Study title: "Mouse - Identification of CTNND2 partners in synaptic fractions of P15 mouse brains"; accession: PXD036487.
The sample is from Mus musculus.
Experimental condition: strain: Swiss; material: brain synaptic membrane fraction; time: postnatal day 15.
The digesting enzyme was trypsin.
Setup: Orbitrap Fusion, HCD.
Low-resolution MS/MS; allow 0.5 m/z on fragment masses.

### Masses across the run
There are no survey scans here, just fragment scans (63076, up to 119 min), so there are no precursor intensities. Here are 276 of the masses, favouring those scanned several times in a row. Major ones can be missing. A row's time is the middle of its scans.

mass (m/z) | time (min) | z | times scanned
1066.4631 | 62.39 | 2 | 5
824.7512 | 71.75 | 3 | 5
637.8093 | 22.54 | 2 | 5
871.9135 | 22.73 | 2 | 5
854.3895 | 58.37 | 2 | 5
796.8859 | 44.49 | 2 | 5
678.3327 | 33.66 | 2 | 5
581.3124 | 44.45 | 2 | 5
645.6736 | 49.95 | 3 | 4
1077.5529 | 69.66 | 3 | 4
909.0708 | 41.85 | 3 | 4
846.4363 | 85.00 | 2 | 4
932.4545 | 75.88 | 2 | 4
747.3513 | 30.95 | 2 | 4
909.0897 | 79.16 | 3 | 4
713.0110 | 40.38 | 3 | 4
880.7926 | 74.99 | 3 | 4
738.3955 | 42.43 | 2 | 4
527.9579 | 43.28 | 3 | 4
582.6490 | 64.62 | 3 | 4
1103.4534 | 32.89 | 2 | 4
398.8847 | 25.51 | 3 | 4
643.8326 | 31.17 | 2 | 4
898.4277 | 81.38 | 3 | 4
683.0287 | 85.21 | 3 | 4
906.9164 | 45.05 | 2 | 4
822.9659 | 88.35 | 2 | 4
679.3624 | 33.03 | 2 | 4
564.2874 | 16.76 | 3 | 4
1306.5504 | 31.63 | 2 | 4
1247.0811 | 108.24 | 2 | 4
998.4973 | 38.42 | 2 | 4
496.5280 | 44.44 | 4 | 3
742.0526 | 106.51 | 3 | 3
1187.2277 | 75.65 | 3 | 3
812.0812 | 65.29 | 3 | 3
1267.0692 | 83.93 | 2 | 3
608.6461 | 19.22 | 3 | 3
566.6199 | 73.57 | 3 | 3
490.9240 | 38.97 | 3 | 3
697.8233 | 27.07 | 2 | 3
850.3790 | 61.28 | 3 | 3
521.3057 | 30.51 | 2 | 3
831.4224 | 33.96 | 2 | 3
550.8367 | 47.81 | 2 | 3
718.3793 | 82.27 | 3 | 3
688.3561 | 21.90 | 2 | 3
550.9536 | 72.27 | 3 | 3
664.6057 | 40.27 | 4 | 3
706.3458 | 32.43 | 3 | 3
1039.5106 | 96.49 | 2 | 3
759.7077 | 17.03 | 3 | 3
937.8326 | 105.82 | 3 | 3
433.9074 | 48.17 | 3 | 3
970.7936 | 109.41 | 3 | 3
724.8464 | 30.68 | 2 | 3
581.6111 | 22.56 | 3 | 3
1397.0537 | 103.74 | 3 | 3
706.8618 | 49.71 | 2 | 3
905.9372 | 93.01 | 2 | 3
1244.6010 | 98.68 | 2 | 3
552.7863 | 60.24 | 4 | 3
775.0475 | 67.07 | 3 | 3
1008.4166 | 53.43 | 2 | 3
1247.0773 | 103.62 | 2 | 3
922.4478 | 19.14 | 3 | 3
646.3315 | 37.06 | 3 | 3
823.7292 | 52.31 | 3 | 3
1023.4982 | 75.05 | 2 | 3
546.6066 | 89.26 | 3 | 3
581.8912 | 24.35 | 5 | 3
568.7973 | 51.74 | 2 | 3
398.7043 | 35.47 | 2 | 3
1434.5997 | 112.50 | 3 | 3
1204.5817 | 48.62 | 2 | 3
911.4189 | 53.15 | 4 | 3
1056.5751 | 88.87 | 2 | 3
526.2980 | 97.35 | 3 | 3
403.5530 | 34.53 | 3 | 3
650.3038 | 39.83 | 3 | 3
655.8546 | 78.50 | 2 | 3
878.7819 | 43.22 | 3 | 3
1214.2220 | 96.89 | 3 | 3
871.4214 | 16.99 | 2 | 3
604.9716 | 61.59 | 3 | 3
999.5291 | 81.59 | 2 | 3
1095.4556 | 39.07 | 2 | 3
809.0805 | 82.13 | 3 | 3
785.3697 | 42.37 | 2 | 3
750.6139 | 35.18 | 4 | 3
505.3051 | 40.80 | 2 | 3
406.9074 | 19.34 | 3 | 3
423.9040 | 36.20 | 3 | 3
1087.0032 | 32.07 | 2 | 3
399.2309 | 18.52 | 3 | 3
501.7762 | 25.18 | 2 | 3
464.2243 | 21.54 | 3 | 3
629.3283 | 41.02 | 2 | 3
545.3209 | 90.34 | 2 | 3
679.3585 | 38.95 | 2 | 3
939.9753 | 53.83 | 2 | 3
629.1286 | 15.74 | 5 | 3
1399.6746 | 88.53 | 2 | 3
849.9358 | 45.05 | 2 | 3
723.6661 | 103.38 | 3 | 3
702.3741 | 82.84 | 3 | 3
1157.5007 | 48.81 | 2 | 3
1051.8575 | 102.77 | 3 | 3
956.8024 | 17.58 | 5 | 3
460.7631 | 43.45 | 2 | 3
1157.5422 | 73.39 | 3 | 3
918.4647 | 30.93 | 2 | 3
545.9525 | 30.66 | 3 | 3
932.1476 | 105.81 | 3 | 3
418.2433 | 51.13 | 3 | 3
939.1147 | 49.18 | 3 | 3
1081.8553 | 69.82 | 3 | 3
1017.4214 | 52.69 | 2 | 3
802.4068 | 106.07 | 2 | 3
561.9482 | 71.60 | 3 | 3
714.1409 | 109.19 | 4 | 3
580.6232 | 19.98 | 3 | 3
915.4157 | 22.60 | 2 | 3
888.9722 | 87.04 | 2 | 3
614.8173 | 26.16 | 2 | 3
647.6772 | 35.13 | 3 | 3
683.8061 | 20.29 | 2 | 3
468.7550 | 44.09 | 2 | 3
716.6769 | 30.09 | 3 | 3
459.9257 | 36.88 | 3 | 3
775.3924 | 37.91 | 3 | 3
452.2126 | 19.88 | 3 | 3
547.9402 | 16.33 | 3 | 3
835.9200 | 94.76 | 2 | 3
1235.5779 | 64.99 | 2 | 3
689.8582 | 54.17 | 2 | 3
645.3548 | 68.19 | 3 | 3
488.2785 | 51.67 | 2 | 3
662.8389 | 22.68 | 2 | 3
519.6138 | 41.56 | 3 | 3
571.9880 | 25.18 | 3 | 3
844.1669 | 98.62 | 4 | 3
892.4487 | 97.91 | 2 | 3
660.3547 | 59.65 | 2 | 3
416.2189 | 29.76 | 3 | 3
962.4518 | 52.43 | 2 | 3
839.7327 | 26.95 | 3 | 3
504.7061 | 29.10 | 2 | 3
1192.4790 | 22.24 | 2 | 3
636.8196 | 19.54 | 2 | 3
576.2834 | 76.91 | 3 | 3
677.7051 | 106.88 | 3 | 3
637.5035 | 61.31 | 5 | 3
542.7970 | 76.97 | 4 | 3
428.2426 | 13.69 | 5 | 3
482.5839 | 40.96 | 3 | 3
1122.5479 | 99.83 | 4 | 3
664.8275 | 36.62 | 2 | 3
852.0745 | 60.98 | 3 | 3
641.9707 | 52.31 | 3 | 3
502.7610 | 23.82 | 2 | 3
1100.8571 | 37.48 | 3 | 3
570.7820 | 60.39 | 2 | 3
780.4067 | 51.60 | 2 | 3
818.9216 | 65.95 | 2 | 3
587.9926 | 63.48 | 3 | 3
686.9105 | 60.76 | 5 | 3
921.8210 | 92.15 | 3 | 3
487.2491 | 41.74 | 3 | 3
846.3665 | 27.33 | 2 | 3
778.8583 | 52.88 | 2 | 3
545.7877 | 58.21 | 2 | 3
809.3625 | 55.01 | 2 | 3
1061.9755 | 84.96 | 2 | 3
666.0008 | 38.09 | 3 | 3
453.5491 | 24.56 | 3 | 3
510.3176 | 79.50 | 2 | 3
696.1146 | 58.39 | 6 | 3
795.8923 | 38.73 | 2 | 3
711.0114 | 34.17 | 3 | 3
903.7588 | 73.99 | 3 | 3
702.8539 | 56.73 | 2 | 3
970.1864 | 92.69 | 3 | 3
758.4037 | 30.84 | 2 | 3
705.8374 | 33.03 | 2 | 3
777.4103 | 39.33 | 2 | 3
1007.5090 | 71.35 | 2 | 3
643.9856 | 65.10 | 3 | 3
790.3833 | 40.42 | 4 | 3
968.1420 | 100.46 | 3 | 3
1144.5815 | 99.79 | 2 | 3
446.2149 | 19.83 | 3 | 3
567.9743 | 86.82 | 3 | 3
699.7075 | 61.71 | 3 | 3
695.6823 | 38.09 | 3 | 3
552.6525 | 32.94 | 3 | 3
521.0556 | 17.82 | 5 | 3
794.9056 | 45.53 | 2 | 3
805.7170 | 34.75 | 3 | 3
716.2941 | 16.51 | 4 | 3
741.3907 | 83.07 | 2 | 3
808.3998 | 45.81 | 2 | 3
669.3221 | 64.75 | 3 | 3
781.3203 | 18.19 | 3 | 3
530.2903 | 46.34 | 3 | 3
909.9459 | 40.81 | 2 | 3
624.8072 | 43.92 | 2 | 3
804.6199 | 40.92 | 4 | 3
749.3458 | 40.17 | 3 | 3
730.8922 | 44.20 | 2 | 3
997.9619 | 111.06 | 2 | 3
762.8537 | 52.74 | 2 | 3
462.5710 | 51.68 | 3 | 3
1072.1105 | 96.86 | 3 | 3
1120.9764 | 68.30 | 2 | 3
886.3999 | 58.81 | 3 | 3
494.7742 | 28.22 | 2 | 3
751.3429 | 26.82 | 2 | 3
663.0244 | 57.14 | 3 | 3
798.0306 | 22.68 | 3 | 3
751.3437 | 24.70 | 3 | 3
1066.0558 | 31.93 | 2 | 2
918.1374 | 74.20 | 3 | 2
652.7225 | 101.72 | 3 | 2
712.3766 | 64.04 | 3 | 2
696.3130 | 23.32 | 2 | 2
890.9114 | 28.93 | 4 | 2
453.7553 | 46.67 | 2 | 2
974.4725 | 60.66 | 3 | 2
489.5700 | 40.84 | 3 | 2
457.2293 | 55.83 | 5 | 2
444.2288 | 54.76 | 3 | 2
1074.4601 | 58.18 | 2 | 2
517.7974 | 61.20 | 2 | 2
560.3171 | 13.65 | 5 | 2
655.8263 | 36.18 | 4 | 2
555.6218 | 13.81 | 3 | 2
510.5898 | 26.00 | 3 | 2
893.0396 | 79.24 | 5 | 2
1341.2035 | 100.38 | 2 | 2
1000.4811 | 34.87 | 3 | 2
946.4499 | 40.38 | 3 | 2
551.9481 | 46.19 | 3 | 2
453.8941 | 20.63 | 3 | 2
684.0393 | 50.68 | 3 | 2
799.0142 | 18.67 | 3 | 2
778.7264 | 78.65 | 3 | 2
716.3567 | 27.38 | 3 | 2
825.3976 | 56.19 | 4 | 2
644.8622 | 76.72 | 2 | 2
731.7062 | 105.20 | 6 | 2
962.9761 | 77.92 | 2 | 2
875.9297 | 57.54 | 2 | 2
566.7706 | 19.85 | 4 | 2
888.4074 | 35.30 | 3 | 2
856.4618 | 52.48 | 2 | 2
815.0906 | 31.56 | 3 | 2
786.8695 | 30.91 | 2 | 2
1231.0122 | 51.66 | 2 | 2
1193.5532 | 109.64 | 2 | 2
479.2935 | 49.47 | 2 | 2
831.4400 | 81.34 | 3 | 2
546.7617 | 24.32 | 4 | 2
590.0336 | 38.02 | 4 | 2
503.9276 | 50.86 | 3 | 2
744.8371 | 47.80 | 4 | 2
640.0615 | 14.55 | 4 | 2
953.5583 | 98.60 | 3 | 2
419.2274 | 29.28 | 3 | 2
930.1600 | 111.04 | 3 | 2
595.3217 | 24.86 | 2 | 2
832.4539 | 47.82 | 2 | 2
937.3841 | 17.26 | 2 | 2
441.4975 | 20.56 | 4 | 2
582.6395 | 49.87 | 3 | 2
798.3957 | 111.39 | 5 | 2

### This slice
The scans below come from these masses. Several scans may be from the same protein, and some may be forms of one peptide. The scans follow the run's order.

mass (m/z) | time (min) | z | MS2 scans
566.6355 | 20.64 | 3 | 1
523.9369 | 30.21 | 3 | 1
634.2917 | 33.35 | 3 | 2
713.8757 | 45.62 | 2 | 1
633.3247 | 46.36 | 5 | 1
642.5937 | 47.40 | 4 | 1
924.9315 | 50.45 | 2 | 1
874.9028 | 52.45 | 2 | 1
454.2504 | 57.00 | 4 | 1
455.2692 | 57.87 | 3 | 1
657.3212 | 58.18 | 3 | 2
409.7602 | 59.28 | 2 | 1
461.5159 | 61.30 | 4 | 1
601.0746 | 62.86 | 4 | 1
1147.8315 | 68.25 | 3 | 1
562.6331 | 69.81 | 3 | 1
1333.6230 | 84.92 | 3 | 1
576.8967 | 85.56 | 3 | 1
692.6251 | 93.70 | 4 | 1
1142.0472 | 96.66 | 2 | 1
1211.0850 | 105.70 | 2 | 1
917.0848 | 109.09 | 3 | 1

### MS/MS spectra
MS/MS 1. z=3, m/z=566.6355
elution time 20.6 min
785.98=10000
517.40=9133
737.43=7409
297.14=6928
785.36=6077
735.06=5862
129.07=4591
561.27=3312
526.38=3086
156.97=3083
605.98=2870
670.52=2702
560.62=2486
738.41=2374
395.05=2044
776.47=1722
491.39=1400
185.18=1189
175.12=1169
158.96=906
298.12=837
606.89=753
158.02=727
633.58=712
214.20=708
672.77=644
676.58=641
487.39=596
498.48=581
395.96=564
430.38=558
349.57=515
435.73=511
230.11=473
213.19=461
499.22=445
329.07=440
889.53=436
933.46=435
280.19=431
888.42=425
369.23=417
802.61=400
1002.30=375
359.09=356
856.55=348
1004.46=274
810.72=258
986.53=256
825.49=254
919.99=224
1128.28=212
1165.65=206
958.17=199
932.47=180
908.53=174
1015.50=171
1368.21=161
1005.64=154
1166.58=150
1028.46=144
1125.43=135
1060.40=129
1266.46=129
Putative peptide: KTEEGGDRGAPGLALAR
Match confidence: 99%
Other candidates: none
Fragment assignments:
* 175.12 = y1 +R
* 430.38 = y4 +ALA
* 825.49 = y9
* 491.39 = y10++ +R
* 605.98 = y13++ +GGD
* 735.06 = y15++ +EE
* 785.36 = y16++ +T
* 230.11 = b2 +KT
* 156.97 = y1-H2O
* 526.38 = y5-NH3
* 776.47 = y16-H2O++
* 213.19 = b2-NH3
* 670.52 = y14++ or b14++
* 560.62 = prec-H2O+++

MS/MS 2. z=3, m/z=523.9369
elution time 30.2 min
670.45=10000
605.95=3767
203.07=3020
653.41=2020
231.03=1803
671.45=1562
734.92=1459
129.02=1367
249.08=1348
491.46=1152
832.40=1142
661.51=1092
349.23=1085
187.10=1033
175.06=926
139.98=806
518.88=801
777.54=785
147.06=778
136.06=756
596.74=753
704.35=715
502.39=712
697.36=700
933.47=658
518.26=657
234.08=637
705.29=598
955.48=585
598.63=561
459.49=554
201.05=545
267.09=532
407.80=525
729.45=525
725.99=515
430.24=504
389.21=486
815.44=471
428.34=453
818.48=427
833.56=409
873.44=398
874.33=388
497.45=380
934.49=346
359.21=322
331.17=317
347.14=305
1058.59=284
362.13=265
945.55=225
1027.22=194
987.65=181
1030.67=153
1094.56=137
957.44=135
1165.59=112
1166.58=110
Against scan 1, this peptide measures about 128.10 Da lighter. Recurring here: scan 1's y1, y4, y10++, y13++ and y15++. Moved by the same mass: scan 1's y9 to 697.36 (y7 here).
Putative peptide: TEEGGDRGAPGLALAR
Match confidence: 99%
Other candidates: none
Fragment assignments:
* 175.06 = y1 +R
* 359.21 = y3 +LA
* 430.24 = y4 +A
* 697.36 = y7 +PGL
* 349.23 = y7++
* 491.46 = y10++ +RGA
* 605.95 = y13++ +GGD
* 670.45 = y14++ +E
* 734.92 = y15++ +E
* 231.03 = b2 +TE
* 873.44 = b9
* 661.51 = y14-H2O++
* 203.07 = a2

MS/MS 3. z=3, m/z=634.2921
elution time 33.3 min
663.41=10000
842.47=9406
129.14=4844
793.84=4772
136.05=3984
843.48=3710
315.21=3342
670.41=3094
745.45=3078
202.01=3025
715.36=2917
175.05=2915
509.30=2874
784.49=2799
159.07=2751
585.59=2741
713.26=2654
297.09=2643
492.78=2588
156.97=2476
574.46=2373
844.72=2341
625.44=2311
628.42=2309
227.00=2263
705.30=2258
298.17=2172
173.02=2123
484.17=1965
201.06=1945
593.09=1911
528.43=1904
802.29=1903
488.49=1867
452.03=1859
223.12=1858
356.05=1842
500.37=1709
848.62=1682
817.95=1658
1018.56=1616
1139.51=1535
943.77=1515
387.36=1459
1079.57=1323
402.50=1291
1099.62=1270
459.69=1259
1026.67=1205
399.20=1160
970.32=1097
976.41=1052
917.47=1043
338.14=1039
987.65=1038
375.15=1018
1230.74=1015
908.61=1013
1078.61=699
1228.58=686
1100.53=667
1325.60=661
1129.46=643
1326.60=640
Putative peptide: NSIASCPEEQPHVGNYR
Match confidence: 99%
Other candidates: none
Fragment assignments:
* 175.05 = y1 +R
* 338.14 = y2 +Y
* 509.30 = y4 +GN
* 745.45 = y6 +HV
* 842.47 = y7 +P
* 1099.62 = y9 +EQ
* 1228.58 = y10 +E
* 1325.60 = y11 +P
* 663.41 = y11++
* 793.84 = y14++ +ASC
* 202.01 = b2 +NS
* 315.21 = b3 +I
* 802.29 = b8
* 1139.51 = b11-NH3
* 628.42 = prec-H2O+++
* 136.05 = imm(Y)
* 843.48 = y7 isotope
* 1100.53 = y9 isotope
* 1326.60 = y11 isotope

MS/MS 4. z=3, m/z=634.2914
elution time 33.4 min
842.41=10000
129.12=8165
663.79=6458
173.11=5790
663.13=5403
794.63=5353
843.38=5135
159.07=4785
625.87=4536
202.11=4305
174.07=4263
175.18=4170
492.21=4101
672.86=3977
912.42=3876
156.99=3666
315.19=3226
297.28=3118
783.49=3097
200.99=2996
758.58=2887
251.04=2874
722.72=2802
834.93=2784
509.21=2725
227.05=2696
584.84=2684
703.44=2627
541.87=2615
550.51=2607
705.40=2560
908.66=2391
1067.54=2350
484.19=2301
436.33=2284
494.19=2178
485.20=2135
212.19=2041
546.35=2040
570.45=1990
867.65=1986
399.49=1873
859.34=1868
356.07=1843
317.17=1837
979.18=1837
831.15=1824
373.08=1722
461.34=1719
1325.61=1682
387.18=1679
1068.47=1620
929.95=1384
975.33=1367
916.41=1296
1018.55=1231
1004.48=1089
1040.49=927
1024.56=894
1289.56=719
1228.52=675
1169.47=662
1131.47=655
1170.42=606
The same precursor as scan 3 and at about the same time. Shared peaks include that scan's b2, b3, y4, y7, y10, y11 and y11++.
Putative peptide: NSIASCPEEQPHVGNYR
Match confidence: 99%
Other candidates: none
Fragment assignments:
* 509.21 = y4
* 842.41 = y7 +PHV
* 550.51 = y9++ +EQ
* 1228.52 = y10 +E
* 1325.61 = y11 +P
* 663.79 = y11++
* 758.58 = y13++ +SC
* 202.11 = b2 +NS
* 315.19 = b3 +I
* 492.21 = y4-NH3
* 843.38 = y7 isotope

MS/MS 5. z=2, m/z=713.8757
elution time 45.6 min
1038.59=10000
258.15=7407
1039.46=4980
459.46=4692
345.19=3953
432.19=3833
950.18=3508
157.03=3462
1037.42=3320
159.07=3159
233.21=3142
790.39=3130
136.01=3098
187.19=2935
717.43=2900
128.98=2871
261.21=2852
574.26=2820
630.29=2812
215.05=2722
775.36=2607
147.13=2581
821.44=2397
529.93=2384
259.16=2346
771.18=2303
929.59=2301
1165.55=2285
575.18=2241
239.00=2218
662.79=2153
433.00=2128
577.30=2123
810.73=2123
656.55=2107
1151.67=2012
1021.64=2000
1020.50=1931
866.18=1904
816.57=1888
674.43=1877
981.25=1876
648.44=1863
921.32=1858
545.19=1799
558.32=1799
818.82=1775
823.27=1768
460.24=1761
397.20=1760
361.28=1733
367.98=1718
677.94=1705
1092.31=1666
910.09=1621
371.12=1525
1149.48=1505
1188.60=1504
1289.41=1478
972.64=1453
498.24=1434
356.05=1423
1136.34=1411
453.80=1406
Putative peptide: ISFEEFLTAIEK
Match confidence: 98%
Other candidates: none
Fragment assignments:
* 147.13 = y1 +K
* 674.43 = y6
* 821.44 = y7 +F
* 950.18 = y8 +E
* 1038.59 = b9
* 1151.67 = b10 +I
* 258.15 = y2-H2O
* 1020.50 = b9-H2O
* 1039.46 = b9 isotope

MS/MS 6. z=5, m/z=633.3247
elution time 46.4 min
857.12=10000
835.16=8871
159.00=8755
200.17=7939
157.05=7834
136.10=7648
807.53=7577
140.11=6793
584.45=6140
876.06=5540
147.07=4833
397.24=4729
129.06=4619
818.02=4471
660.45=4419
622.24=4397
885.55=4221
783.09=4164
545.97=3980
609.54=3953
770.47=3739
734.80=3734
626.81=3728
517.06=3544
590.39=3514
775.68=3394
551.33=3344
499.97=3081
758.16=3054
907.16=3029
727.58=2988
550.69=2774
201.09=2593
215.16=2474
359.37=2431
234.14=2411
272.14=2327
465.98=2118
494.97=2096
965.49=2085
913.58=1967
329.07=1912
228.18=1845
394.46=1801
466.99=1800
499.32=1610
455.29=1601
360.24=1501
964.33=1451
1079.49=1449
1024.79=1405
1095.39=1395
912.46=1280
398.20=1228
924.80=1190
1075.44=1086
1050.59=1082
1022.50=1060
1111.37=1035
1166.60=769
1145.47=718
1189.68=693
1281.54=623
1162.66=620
Putative peptide: unknown

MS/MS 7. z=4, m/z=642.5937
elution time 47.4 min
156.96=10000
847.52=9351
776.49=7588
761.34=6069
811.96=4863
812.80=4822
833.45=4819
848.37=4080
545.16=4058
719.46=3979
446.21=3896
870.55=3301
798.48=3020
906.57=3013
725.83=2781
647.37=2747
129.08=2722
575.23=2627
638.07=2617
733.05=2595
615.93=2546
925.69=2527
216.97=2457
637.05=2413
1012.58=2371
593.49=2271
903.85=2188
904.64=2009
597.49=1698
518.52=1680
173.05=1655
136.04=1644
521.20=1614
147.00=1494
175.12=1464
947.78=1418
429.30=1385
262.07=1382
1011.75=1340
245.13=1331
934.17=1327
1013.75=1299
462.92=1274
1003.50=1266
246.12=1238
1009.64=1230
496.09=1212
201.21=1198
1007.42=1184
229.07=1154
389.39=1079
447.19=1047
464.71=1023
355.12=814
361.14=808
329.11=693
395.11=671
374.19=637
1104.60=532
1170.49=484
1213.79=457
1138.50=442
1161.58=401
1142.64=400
Putative peptide: LTGNRLVRPGEEDNAAISEVGTIR
Match confidence: 99%
Other candidates: none
Fragment assignments:
* 175.12 = y1 +R
* 389.39 = y3 +TI
* 446.21 = y4 +G
* 545.16 = y5 +V
* 761.34 = y7 +SE
* 1007.42 = b9
* 597.49 = b11++ +GE
* 719.46 = b13++ +ED
* 776.49 = b14++ +N
* 811.96 = b15++ +A
* 847.52 = b16++ +A
* 903.85 = b17++ +I
* 798.48 = b23+++
* 156.96 = y1-H2O
* 447.19 = y4 isotope

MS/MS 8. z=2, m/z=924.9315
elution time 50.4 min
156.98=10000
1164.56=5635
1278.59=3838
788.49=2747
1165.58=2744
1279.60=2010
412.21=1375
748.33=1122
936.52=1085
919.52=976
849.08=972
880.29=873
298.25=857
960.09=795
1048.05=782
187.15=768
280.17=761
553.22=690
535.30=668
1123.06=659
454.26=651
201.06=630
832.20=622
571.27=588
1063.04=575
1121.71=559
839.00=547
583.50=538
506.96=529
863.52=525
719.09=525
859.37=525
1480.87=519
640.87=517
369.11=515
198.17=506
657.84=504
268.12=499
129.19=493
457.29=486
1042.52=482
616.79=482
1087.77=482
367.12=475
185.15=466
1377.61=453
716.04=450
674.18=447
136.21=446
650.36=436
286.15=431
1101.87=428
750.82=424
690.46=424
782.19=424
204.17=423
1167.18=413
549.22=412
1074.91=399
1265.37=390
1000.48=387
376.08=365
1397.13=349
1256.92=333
Putative peptide: SVSPTVNPMSTAMQNER
Match confidence: 99%
Other candidates: none
Fragment assignments:
* 748.33 = y6
* 936.52 = y8 +ST
* 1164.56 = y10 +PM
* 1278.59 = y11 +N
* 1377.61 = y12 +V
* 788.49 = y14++ +PT
* 187.15 = b2 +SV
* 571.27 = b6
* 1000.48 = b10
* 286.15 = y2-H2O
* 919.52 = y8-NH3
* 454.26 = b5-H2O
* 1165.58 = y10 isotope
* 1279.60 = y11 isotope

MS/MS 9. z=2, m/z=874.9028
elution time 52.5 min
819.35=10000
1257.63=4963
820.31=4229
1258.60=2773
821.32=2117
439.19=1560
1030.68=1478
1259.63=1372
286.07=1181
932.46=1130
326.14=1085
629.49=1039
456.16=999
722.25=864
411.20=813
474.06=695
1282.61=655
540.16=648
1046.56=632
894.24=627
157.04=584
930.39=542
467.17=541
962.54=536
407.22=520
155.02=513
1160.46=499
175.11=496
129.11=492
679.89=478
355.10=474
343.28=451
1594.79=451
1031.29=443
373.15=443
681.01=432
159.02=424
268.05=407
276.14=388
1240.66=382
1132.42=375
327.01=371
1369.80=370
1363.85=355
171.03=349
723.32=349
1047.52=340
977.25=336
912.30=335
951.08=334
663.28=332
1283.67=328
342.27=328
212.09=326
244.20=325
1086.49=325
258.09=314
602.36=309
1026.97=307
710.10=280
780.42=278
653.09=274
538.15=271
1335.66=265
Putative peptide: DSTSTPNNLPPSMMTR
Match confidence: 99%
Other candidates: none
Fragment assignments:
* 407.22 = y3 +MTR
* 538.15 = y4 +M
* 722.25 = y6 +PS
* 819.35 = y7 +P
* 932.46 = y8 +L
* 1046.56 = y9 +N
* 1160.46 = y10 +N
* 1257.63 = y11 +P
* 629.49 = y11++
* 679.89 = y12++ +T
* 930.39 = b9
* 157.04 = y1-H2O
* 258.09 = y2-H2O
* 1240.66 = y11-NH3
* 286.07 = b3-H2O
* 373.15 = b4-H2O
* 912.30 = b9-H2O
* 820.31 = y7 isotope
* 1047.52 = y9 isotope
* 1258.60 = y11 isotope

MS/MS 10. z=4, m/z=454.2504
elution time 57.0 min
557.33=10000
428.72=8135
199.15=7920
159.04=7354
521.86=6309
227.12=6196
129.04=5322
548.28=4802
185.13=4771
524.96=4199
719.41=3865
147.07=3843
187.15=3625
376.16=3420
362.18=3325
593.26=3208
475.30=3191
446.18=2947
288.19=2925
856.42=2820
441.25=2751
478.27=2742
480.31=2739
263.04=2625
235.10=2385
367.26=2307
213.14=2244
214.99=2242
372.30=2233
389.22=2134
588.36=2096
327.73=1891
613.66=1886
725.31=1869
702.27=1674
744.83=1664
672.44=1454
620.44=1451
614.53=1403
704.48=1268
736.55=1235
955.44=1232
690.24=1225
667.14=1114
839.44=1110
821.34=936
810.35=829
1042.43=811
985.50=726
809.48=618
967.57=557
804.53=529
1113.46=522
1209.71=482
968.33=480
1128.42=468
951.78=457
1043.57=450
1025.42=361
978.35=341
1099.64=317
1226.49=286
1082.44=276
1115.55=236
Putative peptide: LIVDFLASVHNTDNKK
Match confidence: 99%
Other candidates: none
Fragment assignments:
* 147.07 = y1 +K
* 389.22 = y3 +NK
* 719.41 = y6 +NTD
* 856.42 = y7 +H
* 428.72 = y7++
* 955.44 = y8 +V
* 478.27 = y8++
* 1042.43 = y9 +S
* 521.86 = y9++
* 1113.46 = y10 +A
* 557.33 = y10++
* 1226.49 = y11 +L
* 613.66 = y11++
* 744.83 = y13++ +DF
* 227.12 = b2 +LI
* 441.25 = b4 +VD
* 588.36 = b5 +F
* 548.28 = b10++
* 1209.71 = b11 +N
* 129.04 = y1-H2O
* 702.27 = y6-NH3
* 839.44 = y7-NH3
* 1025.42 = y9-NH3
* 704.48 = b13-H2O++
* 199.15 = a2
* 372.30 = y3-NH3 or y10+++
* 1043.57 = y9 isotope

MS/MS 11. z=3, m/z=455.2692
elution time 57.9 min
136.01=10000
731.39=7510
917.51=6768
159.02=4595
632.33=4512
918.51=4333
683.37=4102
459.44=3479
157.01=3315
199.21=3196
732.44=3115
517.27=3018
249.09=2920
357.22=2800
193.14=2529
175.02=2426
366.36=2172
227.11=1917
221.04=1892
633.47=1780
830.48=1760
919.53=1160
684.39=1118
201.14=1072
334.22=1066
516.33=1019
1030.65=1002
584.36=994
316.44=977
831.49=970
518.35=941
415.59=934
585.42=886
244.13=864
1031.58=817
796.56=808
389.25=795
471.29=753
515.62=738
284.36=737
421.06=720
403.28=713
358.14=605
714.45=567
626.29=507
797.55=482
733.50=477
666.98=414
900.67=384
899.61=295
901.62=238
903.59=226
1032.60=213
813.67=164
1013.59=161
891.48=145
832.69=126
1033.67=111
Putative peptide: M[Oxidation]WLSVVKFLPK
Match confidence: 90%
Other candidates: none
Fragment assignments:
* 244.13 = y2 +PK
* 357.22 = y3 +L
* 632.33 = y5 +KF
* 731.39 = y6 +V
* 366.36 = y6++
* 830.48 = y7 +V
* 415.59 = y7++
* 917.51 = y8 +S
* 459.44 = y8++
* 1030.65 = y9 +L
* 516.33 = y9++
* 334.22 = b2 +M[Oxidation]W
* 227.11 = y2-NH3
* 899.61 = y8-H2O
* 159.02 = imm(W)
* 358.14 = y3 isotope
* 633.47 = y5 isotope
* 732.44 = y6 isotope
* 831.49 = y7 isotope
* 918.51 = y8 isotope
* 1031.58 = y9 isotope

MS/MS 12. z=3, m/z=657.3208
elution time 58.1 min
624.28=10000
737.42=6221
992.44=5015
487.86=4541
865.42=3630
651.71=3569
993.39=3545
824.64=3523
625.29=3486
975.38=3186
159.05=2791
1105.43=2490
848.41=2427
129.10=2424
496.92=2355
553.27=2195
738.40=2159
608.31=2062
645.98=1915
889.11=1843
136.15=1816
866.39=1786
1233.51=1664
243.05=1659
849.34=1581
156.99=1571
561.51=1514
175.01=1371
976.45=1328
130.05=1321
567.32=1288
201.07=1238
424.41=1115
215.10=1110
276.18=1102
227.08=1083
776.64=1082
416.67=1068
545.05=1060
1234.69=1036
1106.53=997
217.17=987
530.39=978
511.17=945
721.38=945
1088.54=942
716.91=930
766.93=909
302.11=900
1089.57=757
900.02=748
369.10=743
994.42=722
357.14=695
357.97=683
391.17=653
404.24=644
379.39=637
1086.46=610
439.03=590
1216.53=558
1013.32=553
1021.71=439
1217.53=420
Putative peptide: QENRYWDIQIGYQTR
Match confidence: 99%
Other candidates: none
Fragment assignments:
* 175.01 = y1 +R
* 276.18 = y2 +T
* 404.24 = y3 +Q
* 567.32 = y4 +Y
* 624.28 = y5 +G
* 737.42 = y6 +I
* 369.10 = y6++
* 865.42 = y7 +Q
* 439.03 = b6++
* 992.44 = b7 +D
* 496.92 = b7++
* 1105.43 = b8 +I
* 553.27 = b8++
* 1233.51 = b9 +Q
* 156.99 = y1-H2O
* 424.41 = y7-H2O++
* 511.17 = b4-NH3
* 487.86 = b7-H2O++
* 1216.53 = b9-NH3
* 608.31 = b9-H2O++
* 136.15 = imm(Y)
* 159.05 = imm(W)
* 625.29 = y5 isotope
* 738.40 = y6 isotope
* 866.39 = y7 isotope
* 993.39 = b7 isotope
* 1106.53 = b8 isotope
* 1217.53 = b9-NH3 isotope
* 1234.69 = b9 isotope

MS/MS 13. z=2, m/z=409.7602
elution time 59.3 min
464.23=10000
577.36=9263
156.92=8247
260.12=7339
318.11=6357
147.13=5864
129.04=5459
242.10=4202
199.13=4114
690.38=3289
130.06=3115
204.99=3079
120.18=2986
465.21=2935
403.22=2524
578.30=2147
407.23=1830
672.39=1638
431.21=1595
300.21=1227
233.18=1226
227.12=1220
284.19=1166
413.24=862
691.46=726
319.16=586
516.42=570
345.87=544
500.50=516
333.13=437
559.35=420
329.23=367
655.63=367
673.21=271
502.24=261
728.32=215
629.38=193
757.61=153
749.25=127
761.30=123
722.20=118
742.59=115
Putative peptide: GAIIGFLK
Match confidence: 99%
Other candidates: none
Fragment assignments:
* 147.13 = y1 +K
* 260.12 = y2 +L
* 407.23 = y3 +F
* 464.23 = y4 +G
* 577.36 = y5 +I
* 690.38 = y6 +I
* 345.87 = y6++
* 129.04 = b2 +GA
* 242.10 = b3 +I
* 672.39 = b7
* 120.18 = imm(F)
* 465.21 = y4 isotope
* 578.30 = y5 isotope
* 673.21 = b7 isotope
* 691.46 = y6 isotope

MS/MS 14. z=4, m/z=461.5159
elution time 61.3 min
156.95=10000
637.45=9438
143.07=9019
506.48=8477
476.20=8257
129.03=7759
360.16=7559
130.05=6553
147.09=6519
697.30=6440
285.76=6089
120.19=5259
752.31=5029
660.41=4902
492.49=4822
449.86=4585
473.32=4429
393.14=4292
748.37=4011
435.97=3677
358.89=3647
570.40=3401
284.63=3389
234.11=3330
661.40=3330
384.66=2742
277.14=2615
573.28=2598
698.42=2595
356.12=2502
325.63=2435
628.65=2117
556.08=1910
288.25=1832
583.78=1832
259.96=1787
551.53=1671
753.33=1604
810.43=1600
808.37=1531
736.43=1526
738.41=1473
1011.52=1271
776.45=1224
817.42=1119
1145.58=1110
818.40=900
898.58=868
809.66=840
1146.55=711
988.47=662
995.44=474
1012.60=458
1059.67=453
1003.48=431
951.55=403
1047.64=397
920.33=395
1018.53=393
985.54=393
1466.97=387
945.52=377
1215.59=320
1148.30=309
Putative peptide: KGTLNRDLLFDPLGGVK
Match confidence: 90%
Other candidates: none
Fragment assignments:
* 147.09 = y1 +K
* 360.16 = y4 +GGV
* 473.32 = y5 +L
* 570.40 = y6 +P
* 285.76 = y6++
* 945.52 = y9 +LFD
* 393.14 = b7++
* 898.58 = b8 +L
* 449.86 = b8++
* 1011.52 = b9 +L
* 506.48 = b9++
* 637.45 = b11++ +FD
* 129.03 = y1-H2O
* 120.19 = imm(F)
* 1012.60 = b9 isotope

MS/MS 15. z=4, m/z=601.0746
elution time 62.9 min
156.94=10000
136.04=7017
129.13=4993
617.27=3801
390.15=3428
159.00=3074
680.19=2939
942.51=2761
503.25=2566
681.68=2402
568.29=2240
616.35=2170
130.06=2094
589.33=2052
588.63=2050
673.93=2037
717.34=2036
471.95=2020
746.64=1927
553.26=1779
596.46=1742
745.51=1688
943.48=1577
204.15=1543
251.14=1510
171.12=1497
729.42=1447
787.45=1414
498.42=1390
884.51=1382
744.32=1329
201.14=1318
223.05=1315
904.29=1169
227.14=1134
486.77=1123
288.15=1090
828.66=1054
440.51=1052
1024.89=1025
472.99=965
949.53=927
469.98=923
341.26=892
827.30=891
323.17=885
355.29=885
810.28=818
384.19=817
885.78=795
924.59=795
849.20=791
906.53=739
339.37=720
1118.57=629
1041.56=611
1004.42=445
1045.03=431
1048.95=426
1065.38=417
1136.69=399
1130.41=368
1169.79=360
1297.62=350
Putative peptide: YSLHENMDKIKVPTQIIWGK selected as M+1
Match confidence: 99%
Other candidates: none
Fragment assignments:
* 204.15 = y2 +GK
* 390.15 = y3 +W
* 503.25 = y4 +I
* 616.35 = y5 +I
* 942.51 = y8 +PTQ
* 471.95 = y8++
* 1041.56 = y9 +V
* 1169.79 = y10 +K
* 885.78 = y15++
* 949.53 = b16++
* 129.13 = y1-H2O
* 924.59 = y8-H2O
* 223.05 = a2
* 251.14 = b2 or b4++
* 553.26 = y14+++ or b14+++
* 744.32 = b6 or y6
* 596.46 = prec-H2O++++
* 136.04 = imm(Y)
* 159.00 = imm(W)
* 943.48 = y8 isotope

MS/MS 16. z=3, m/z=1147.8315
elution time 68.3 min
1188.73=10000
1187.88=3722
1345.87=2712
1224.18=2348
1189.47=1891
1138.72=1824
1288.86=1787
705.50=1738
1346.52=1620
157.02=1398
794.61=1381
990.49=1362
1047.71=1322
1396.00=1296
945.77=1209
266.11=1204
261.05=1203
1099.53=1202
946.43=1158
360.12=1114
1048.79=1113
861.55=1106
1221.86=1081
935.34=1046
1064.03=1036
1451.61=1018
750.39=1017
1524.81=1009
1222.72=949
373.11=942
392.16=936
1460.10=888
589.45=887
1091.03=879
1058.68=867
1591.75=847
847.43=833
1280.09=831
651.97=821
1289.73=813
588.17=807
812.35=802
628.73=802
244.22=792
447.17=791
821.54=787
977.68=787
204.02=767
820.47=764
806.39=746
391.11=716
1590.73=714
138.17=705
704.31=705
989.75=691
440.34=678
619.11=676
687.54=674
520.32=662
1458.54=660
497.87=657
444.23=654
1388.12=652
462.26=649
Putative peptide: MEMMQVDEAPGQDSPGAAESSISGGMGDKLEER selected as M+2
Match confidence: 85%
Other candidates: MEMMQVDEAPGQ[Deamidated]DSPGAAESSISGGMGDKLEER selected as M+1, probability 5%
A deamidated peptide is hard to tell from a heavier isotope of the unmodified one.
Fragment assignments under the best match:
* 977.68 = y8
* 945.77 = y19++
* 989.75 = y20++ +S
* 1187.88 = y24++
* 1345.87 = y27++ +DEA
* 1524.81 = y30++ +MQV
* 261.05 = b2 +ME
* 392.16 = b3 +M
* 750.39 = b6 +MQV
* 497.87 = b8++ +DE
* 157.02 = y1-H2O
* 847.43 = b7-H2O

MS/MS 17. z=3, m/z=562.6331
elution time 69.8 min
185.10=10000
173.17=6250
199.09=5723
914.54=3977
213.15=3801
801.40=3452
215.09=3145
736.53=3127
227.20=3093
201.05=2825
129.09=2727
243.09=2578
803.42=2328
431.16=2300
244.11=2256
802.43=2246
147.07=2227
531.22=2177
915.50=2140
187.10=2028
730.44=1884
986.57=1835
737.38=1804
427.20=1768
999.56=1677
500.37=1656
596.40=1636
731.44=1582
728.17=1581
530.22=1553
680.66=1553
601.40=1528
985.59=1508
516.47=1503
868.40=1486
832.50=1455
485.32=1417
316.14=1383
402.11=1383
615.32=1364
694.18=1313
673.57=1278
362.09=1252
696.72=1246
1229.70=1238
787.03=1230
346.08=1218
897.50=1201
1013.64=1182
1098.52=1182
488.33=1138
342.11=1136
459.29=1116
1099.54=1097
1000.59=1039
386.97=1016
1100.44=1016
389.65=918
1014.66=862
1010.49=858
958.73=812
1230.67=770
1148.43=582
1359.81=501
Relative to scan 10, the neutral mass is about 128.10 Da lighter. The peaks in common include that scan's b2 and y1. Moved by the same mass: scan 10's y7 to 728.17 (y6 here), y9 to 914.54 (y8 here), y10 to 985.59 (y9 here), y11 to 1098.52 (y10 here).
Putative peptide: LIVDFLASVHNTDNK
Match confidence: 99%
Other candidates: none
Fragment assignments:
* 147.07 = y1 +K
* 728.17 = y6
* 914.54 = y8 +SV
* 985.59 = y9 +A
* 1098.52 = y10 +L
* 730.44 = y13++ +VDF
* 787.03 = y14++ +I
* 227.20 = b2 +LI
* 386.97 = b7++
* 958.73 = b9 +SV
* 129.09 = y1-H2O
* 243.09 = y2-H2O
* 459.29 = y4-H2O
* 596.40 = b11-H2O++
* 199.09 = a2
* 915.50 = y8 isotope

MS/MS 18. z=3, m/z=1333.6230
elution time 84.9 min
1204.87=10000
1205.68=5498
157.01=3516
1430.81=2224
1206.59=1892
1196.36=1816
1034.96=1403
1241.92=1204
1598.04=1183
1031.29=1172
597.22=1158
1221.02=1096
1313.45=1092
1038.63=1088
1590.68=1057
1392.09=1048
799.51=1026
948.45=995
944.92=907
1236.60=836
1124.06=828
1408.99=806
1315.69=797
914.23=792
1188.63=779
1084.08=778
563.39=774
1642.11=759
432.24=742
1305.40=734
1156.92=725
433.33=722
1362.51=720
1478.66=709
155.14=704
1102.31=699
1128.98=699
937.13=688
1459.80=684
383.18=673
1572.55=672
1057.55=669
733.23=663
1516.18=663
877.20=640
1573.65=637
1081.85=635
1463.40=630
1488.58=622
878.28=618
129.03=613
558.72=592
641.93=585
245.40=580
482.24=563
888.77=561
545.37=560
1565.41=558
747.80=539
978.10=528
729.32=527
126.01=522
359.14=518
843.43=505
Putative peptide: HSSEESGYASVAGQSLPGPMVDQSPSVSTSFGLSAMSPTK selected as M+1
Match confidence: 65%
Other candidates: something else, probability 35%
Fragment assignments:
* 432.24 = y4
* 1038.63 = y10
* 1313.45 = y13 +STS
* 1204.87 = y24++
* 157.01 = b3++ +HSS
* 877.20 = b8
* 948.45 = b9 +A
* 1590.68 = b16
* 129.03 = y1-H2O
* 545.37 = y5-H2O
* 978.10 = b20-H2O++

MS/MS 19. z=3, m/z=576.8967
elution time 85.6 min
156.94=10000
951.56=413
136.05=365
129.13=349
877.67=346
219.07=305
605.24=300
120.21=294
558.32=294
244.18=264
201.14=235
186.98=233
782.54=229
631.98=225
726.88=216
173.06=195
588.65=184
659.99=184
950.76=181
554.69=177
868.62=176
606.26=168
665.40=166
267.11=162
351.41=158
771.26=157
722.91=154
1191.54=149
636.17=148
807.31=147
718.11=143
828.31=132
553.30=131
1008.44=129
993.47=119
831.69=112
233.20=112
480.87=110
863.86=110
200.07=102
Putative peptide: none found

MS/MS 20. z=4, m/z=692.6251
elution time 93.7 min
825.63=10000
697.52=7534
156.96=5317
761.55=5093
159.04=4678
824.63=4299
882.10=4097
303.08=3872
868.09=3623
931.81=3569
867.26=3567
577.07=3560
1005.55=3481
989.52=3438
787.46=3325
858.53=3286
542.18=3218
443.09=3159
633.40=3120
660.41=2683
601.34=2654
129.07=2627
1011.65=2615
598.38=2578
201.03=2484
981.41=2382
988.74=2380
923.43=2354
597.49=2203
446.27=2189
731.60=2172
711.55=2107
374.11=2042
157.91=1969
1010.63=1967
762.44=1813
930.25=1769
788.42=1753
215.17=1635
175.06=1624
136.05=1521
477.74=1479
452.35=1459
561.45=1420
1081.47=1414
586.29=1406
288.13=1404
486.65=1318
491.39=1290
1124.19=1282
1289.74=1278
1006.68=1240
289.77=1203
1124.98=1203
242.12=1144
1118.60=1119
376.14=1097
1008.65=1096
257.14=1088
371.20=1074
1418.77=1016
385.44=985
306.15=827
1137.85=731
Putative peptide: RPGTTTPARVDLQQQIMTIVDELGK
Match confidence: 99%
Other candidates: none
Fragment assignments:
* 159.04 = y3++ +LGK
* 446.27 = y4 +E
* 561.45 = y5 +D
* 660.41 = y6 +V
* 1005.55 = y9 +MTI
* 1118.60 = y10 +I
* 257.14 = b5++
* 711.55 = b7 +TP
* 577.07 = b11++
* 633.40 = b12++ +L
* 697.52 = b13++ +Q
* 761.55 = b14++ +Q
* 825.63 = b15++ +Q
* 882.10 = b16++ +I
* 586.29 = a6
* 129.07 = a1 or y1-H2O
* 1006.68 = y9 isotope

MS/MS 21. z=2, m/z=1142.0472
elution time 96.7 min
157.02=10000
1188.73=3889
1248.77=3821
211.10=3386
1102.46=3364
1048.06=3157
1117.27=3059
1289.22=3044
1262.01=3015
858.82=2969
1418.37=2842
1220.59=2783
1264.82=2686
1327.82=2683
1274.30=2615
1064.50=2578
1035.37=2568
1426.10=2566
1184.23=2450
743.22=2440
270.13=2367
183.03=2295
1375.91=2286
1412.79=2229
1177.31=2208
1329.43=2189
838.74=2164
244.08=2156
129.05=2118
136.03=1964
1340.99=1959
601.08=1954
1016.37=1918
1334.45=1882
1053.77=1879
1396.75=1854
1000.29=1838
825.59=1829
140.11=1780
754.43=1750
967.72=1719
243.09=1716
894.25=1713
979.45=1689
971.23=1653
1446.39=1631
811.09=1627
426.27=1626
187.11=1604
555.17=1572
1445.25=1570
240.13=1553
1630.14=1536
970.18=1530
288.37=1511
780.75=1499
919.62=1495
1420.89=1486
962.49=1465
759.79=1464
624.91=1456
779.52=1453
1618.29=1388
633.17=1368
Putative peptide: unknown

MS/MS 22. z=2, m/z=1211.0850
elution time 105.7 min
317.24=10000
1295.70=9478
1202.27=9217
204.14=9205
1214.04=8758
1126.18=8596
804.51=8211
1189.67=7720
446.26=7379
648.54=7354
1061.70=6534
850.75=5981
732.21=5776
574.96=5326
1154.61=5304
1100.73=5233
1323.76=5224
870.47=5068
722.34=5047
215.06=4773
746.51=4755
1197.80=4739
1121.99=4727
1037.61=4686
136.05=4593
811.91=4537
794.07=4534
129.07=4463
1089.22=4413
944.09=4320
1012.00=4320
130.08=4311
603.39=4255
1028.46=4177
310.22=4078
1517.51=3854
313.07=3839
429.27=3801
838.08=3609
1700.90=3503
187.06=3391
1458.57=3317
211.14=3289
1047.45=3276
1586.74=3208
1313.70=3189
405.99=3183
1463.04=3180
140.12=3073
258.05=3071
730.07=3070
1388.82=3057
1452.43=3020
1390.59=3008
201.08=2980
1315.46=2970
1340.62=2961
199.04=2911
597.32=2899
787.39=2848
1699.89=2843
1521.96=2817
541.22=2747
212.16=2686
Putative peptide: [Acetyl]-ATITCTRFTEEYQLFEELGK
Match confidence: 99%
Other candidates: none
Fragment assignments:
* 204.14 = y2 +GK
* 317.24 = y3 +L
* 446.26 = y4 +E
* 722.34 = y6 +FE
* 1047.45 = y17++
* 1154.61 = y19++ +TI
* 215.06 = b2 +[Acetyl]-AT
* 429.27 = b4 +IT
* 1037.61 = b9
* 1295.70 = b11 +EE
* 1458.57 = b12 +Y
* 1586.74 = b13 +Q
* 1699.89 = b14 +L
* 129.07 = y1-H2O
* 310.22 = b3-H2O
* 187.06 = a2
* 1202.27 = prec-H2O++
* 136.05 = imm(Y)
* 1700.90 = b14 isotope

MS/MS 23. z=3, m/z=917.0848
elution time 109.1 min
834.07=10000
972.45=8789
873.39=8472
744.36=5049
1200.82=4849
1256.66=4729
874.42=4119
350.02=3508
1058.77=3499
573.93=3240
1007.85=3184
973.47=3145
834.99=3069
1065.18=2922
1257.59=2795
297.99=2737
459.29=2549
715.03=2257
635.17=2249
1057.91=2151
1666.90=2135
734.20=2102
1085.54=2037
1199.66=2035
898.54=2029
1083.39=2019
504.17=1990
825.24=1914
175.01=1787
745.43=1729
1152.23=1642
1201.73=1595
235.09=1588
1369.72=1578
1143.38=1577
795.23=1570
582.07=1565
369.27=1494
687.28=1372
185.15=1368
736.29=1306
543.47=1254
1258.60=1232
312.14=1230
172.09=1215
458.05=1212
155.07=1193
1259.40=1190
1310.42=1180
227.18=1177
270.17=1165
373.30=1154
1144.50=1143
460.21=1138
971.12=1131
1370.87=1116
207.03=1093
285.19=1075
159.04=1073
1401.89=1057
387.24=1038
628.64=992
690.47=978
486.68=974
Putative peptide: MCDPGMTAFEPEALGNLVEGLDFHR
Match confidence: 99%
Other candidates: none
Fragment assignments:
* 175.01 = y1 +R
* 312.14 = y2 +H
* 459.29 = y3 +F
* 687.28 = y5 +LD
* 744.36 = y6 +G
* 873.39 = y7 +E
* 972.45 = y8 +V
* 486.68 = y8++
* 1085.54 = y9 +L
* 543.47 = y9++
* 1199.66 = y10 +N
* 1256.66 = y11 +G
* 1369.72 = y12 +L
* 1666.90 = y15 +PEA
* 834.07 = y15++
* 898.54 = y16++ +E
* 1007.85 = y18++ +AF
* 1057.91 = y19++ +T
* 1152.23 = y21++ +GM
* 1200.82 = y22++ +P
* 235.09 = b2 +MC
* 350.02 = b3 +D
* 504.17 = b5 +PG
* 635.17 = b6 +M
* 736.29 = b7 +T
* 1083.39 = b10 +AFE
* 207.03 = a2
* 745.43 = y6 isotope
* 874.42 = y7 isotope
* 973.47 = y8 isotope
* 1257.59 = y11 isotope
* 1370.87 = y12 isotope

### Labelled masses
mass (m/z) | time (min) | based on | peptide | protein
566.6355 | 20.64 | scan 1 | KTEEGGDRGAPGLALAR | Mark4
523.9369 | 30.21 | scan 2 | TEEGGDRGAPGLALAR | Mark4
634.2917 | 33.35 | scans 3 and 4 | NSIASCPEEQPHVGNYR | Mark4
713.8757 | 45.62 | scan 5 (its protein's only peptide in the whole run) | ISFEEFLTAIEK | Calm4 (rests on one peptide)
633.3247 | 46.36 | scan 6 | not assigned | -
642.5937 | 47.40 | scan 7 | LTGNRLVRPGEEDNAAISEVGTIR | Bmpr2
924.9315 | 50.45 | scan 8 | SVSPTVNPMSTAMQNER | Bmpr2
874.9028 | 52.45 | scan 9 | DSTSTPNNLPPSMMTR | Mark4
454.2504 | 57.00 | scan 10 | LIVDFLASVHNTDNKK | Abhd6
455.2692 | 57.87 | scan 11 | M[Oxidation]WLSVVKFLPK | Abhd6
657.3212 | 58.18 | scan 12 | QENRYWDIQIGYQTR | Thsd7a
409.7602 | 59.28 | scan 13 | GAIIGFLK | Atat1
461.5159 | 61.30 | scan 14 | KGTLNRDLLFDPLGGVK | Zc3h7b
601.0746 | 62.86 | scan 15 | YSLHENMDKIKVPTQIIWGK selected as M+1 | Abhd6
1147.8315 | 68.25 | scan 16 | MEMMQVDEAPGQDSPGAAESSISGGMGDKLEER selected as M+2 | Zbtb16
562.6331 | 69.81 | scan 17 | LIVDFLASVHNTDNK | Abhd6
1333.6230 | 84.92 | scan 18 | HSSEESGYASVAGQSLPGPMVDQSPSVSTSFGLSAMSPTK selected as M+1 (uncertain) | Zbtb16, if the peptide is right
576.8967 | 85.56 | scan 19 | not assigned | -
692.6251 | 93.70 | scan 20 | RPGTTTPARVDLQQQIMTIVDELGK | Atat1
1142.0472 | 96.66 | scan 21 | not assigned | -
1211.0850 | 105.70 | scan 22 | [Acetyl]-ATITCTRFTEEYQLFEELGK | Camk2a
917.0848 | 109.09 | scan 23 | MCDPGMTAFEPEALGNLVEGLDFHR | Camk2a

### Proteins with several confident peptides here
- Scans 1, 2, 3, 4 and 9: 4 peptides of MAP/microtubule affinity-regulating kinase 4 (Mark4, Q8CIP4). These scans cover residues 44-60, 370-386 and 493-508 of its 752 residues.
- Scans 7 and 8: 2 peptides of Bone morphogenetic protein receptor type-2 (Bmpr2, O35607). These scans cover residues 358-381 and 513-529 of its 1038 residues.
- Scans 10, 11, 15 and 17: 4 peptides of Monoacylglycerol lipase ABHD6 (Abhd6, Q8R2Y0). These scans cover residues 86-96, 257-276 and 319-334 of its 336 residues.
- Scans 13 and 20: 2 peptides of Alpha-tubulin N-acetyltransferase 1 (Atat1, Q8K341). These scans cover residues 28-52 and 91-98 of its 421 residues.
- Scans 22 and 23: 2 peptides of Calcium/calmodulin-dependent protein kinase type II subunit alpha (Camk2a, P11798). These scans cover residues 2-21 and 372-396 of its 478 residues.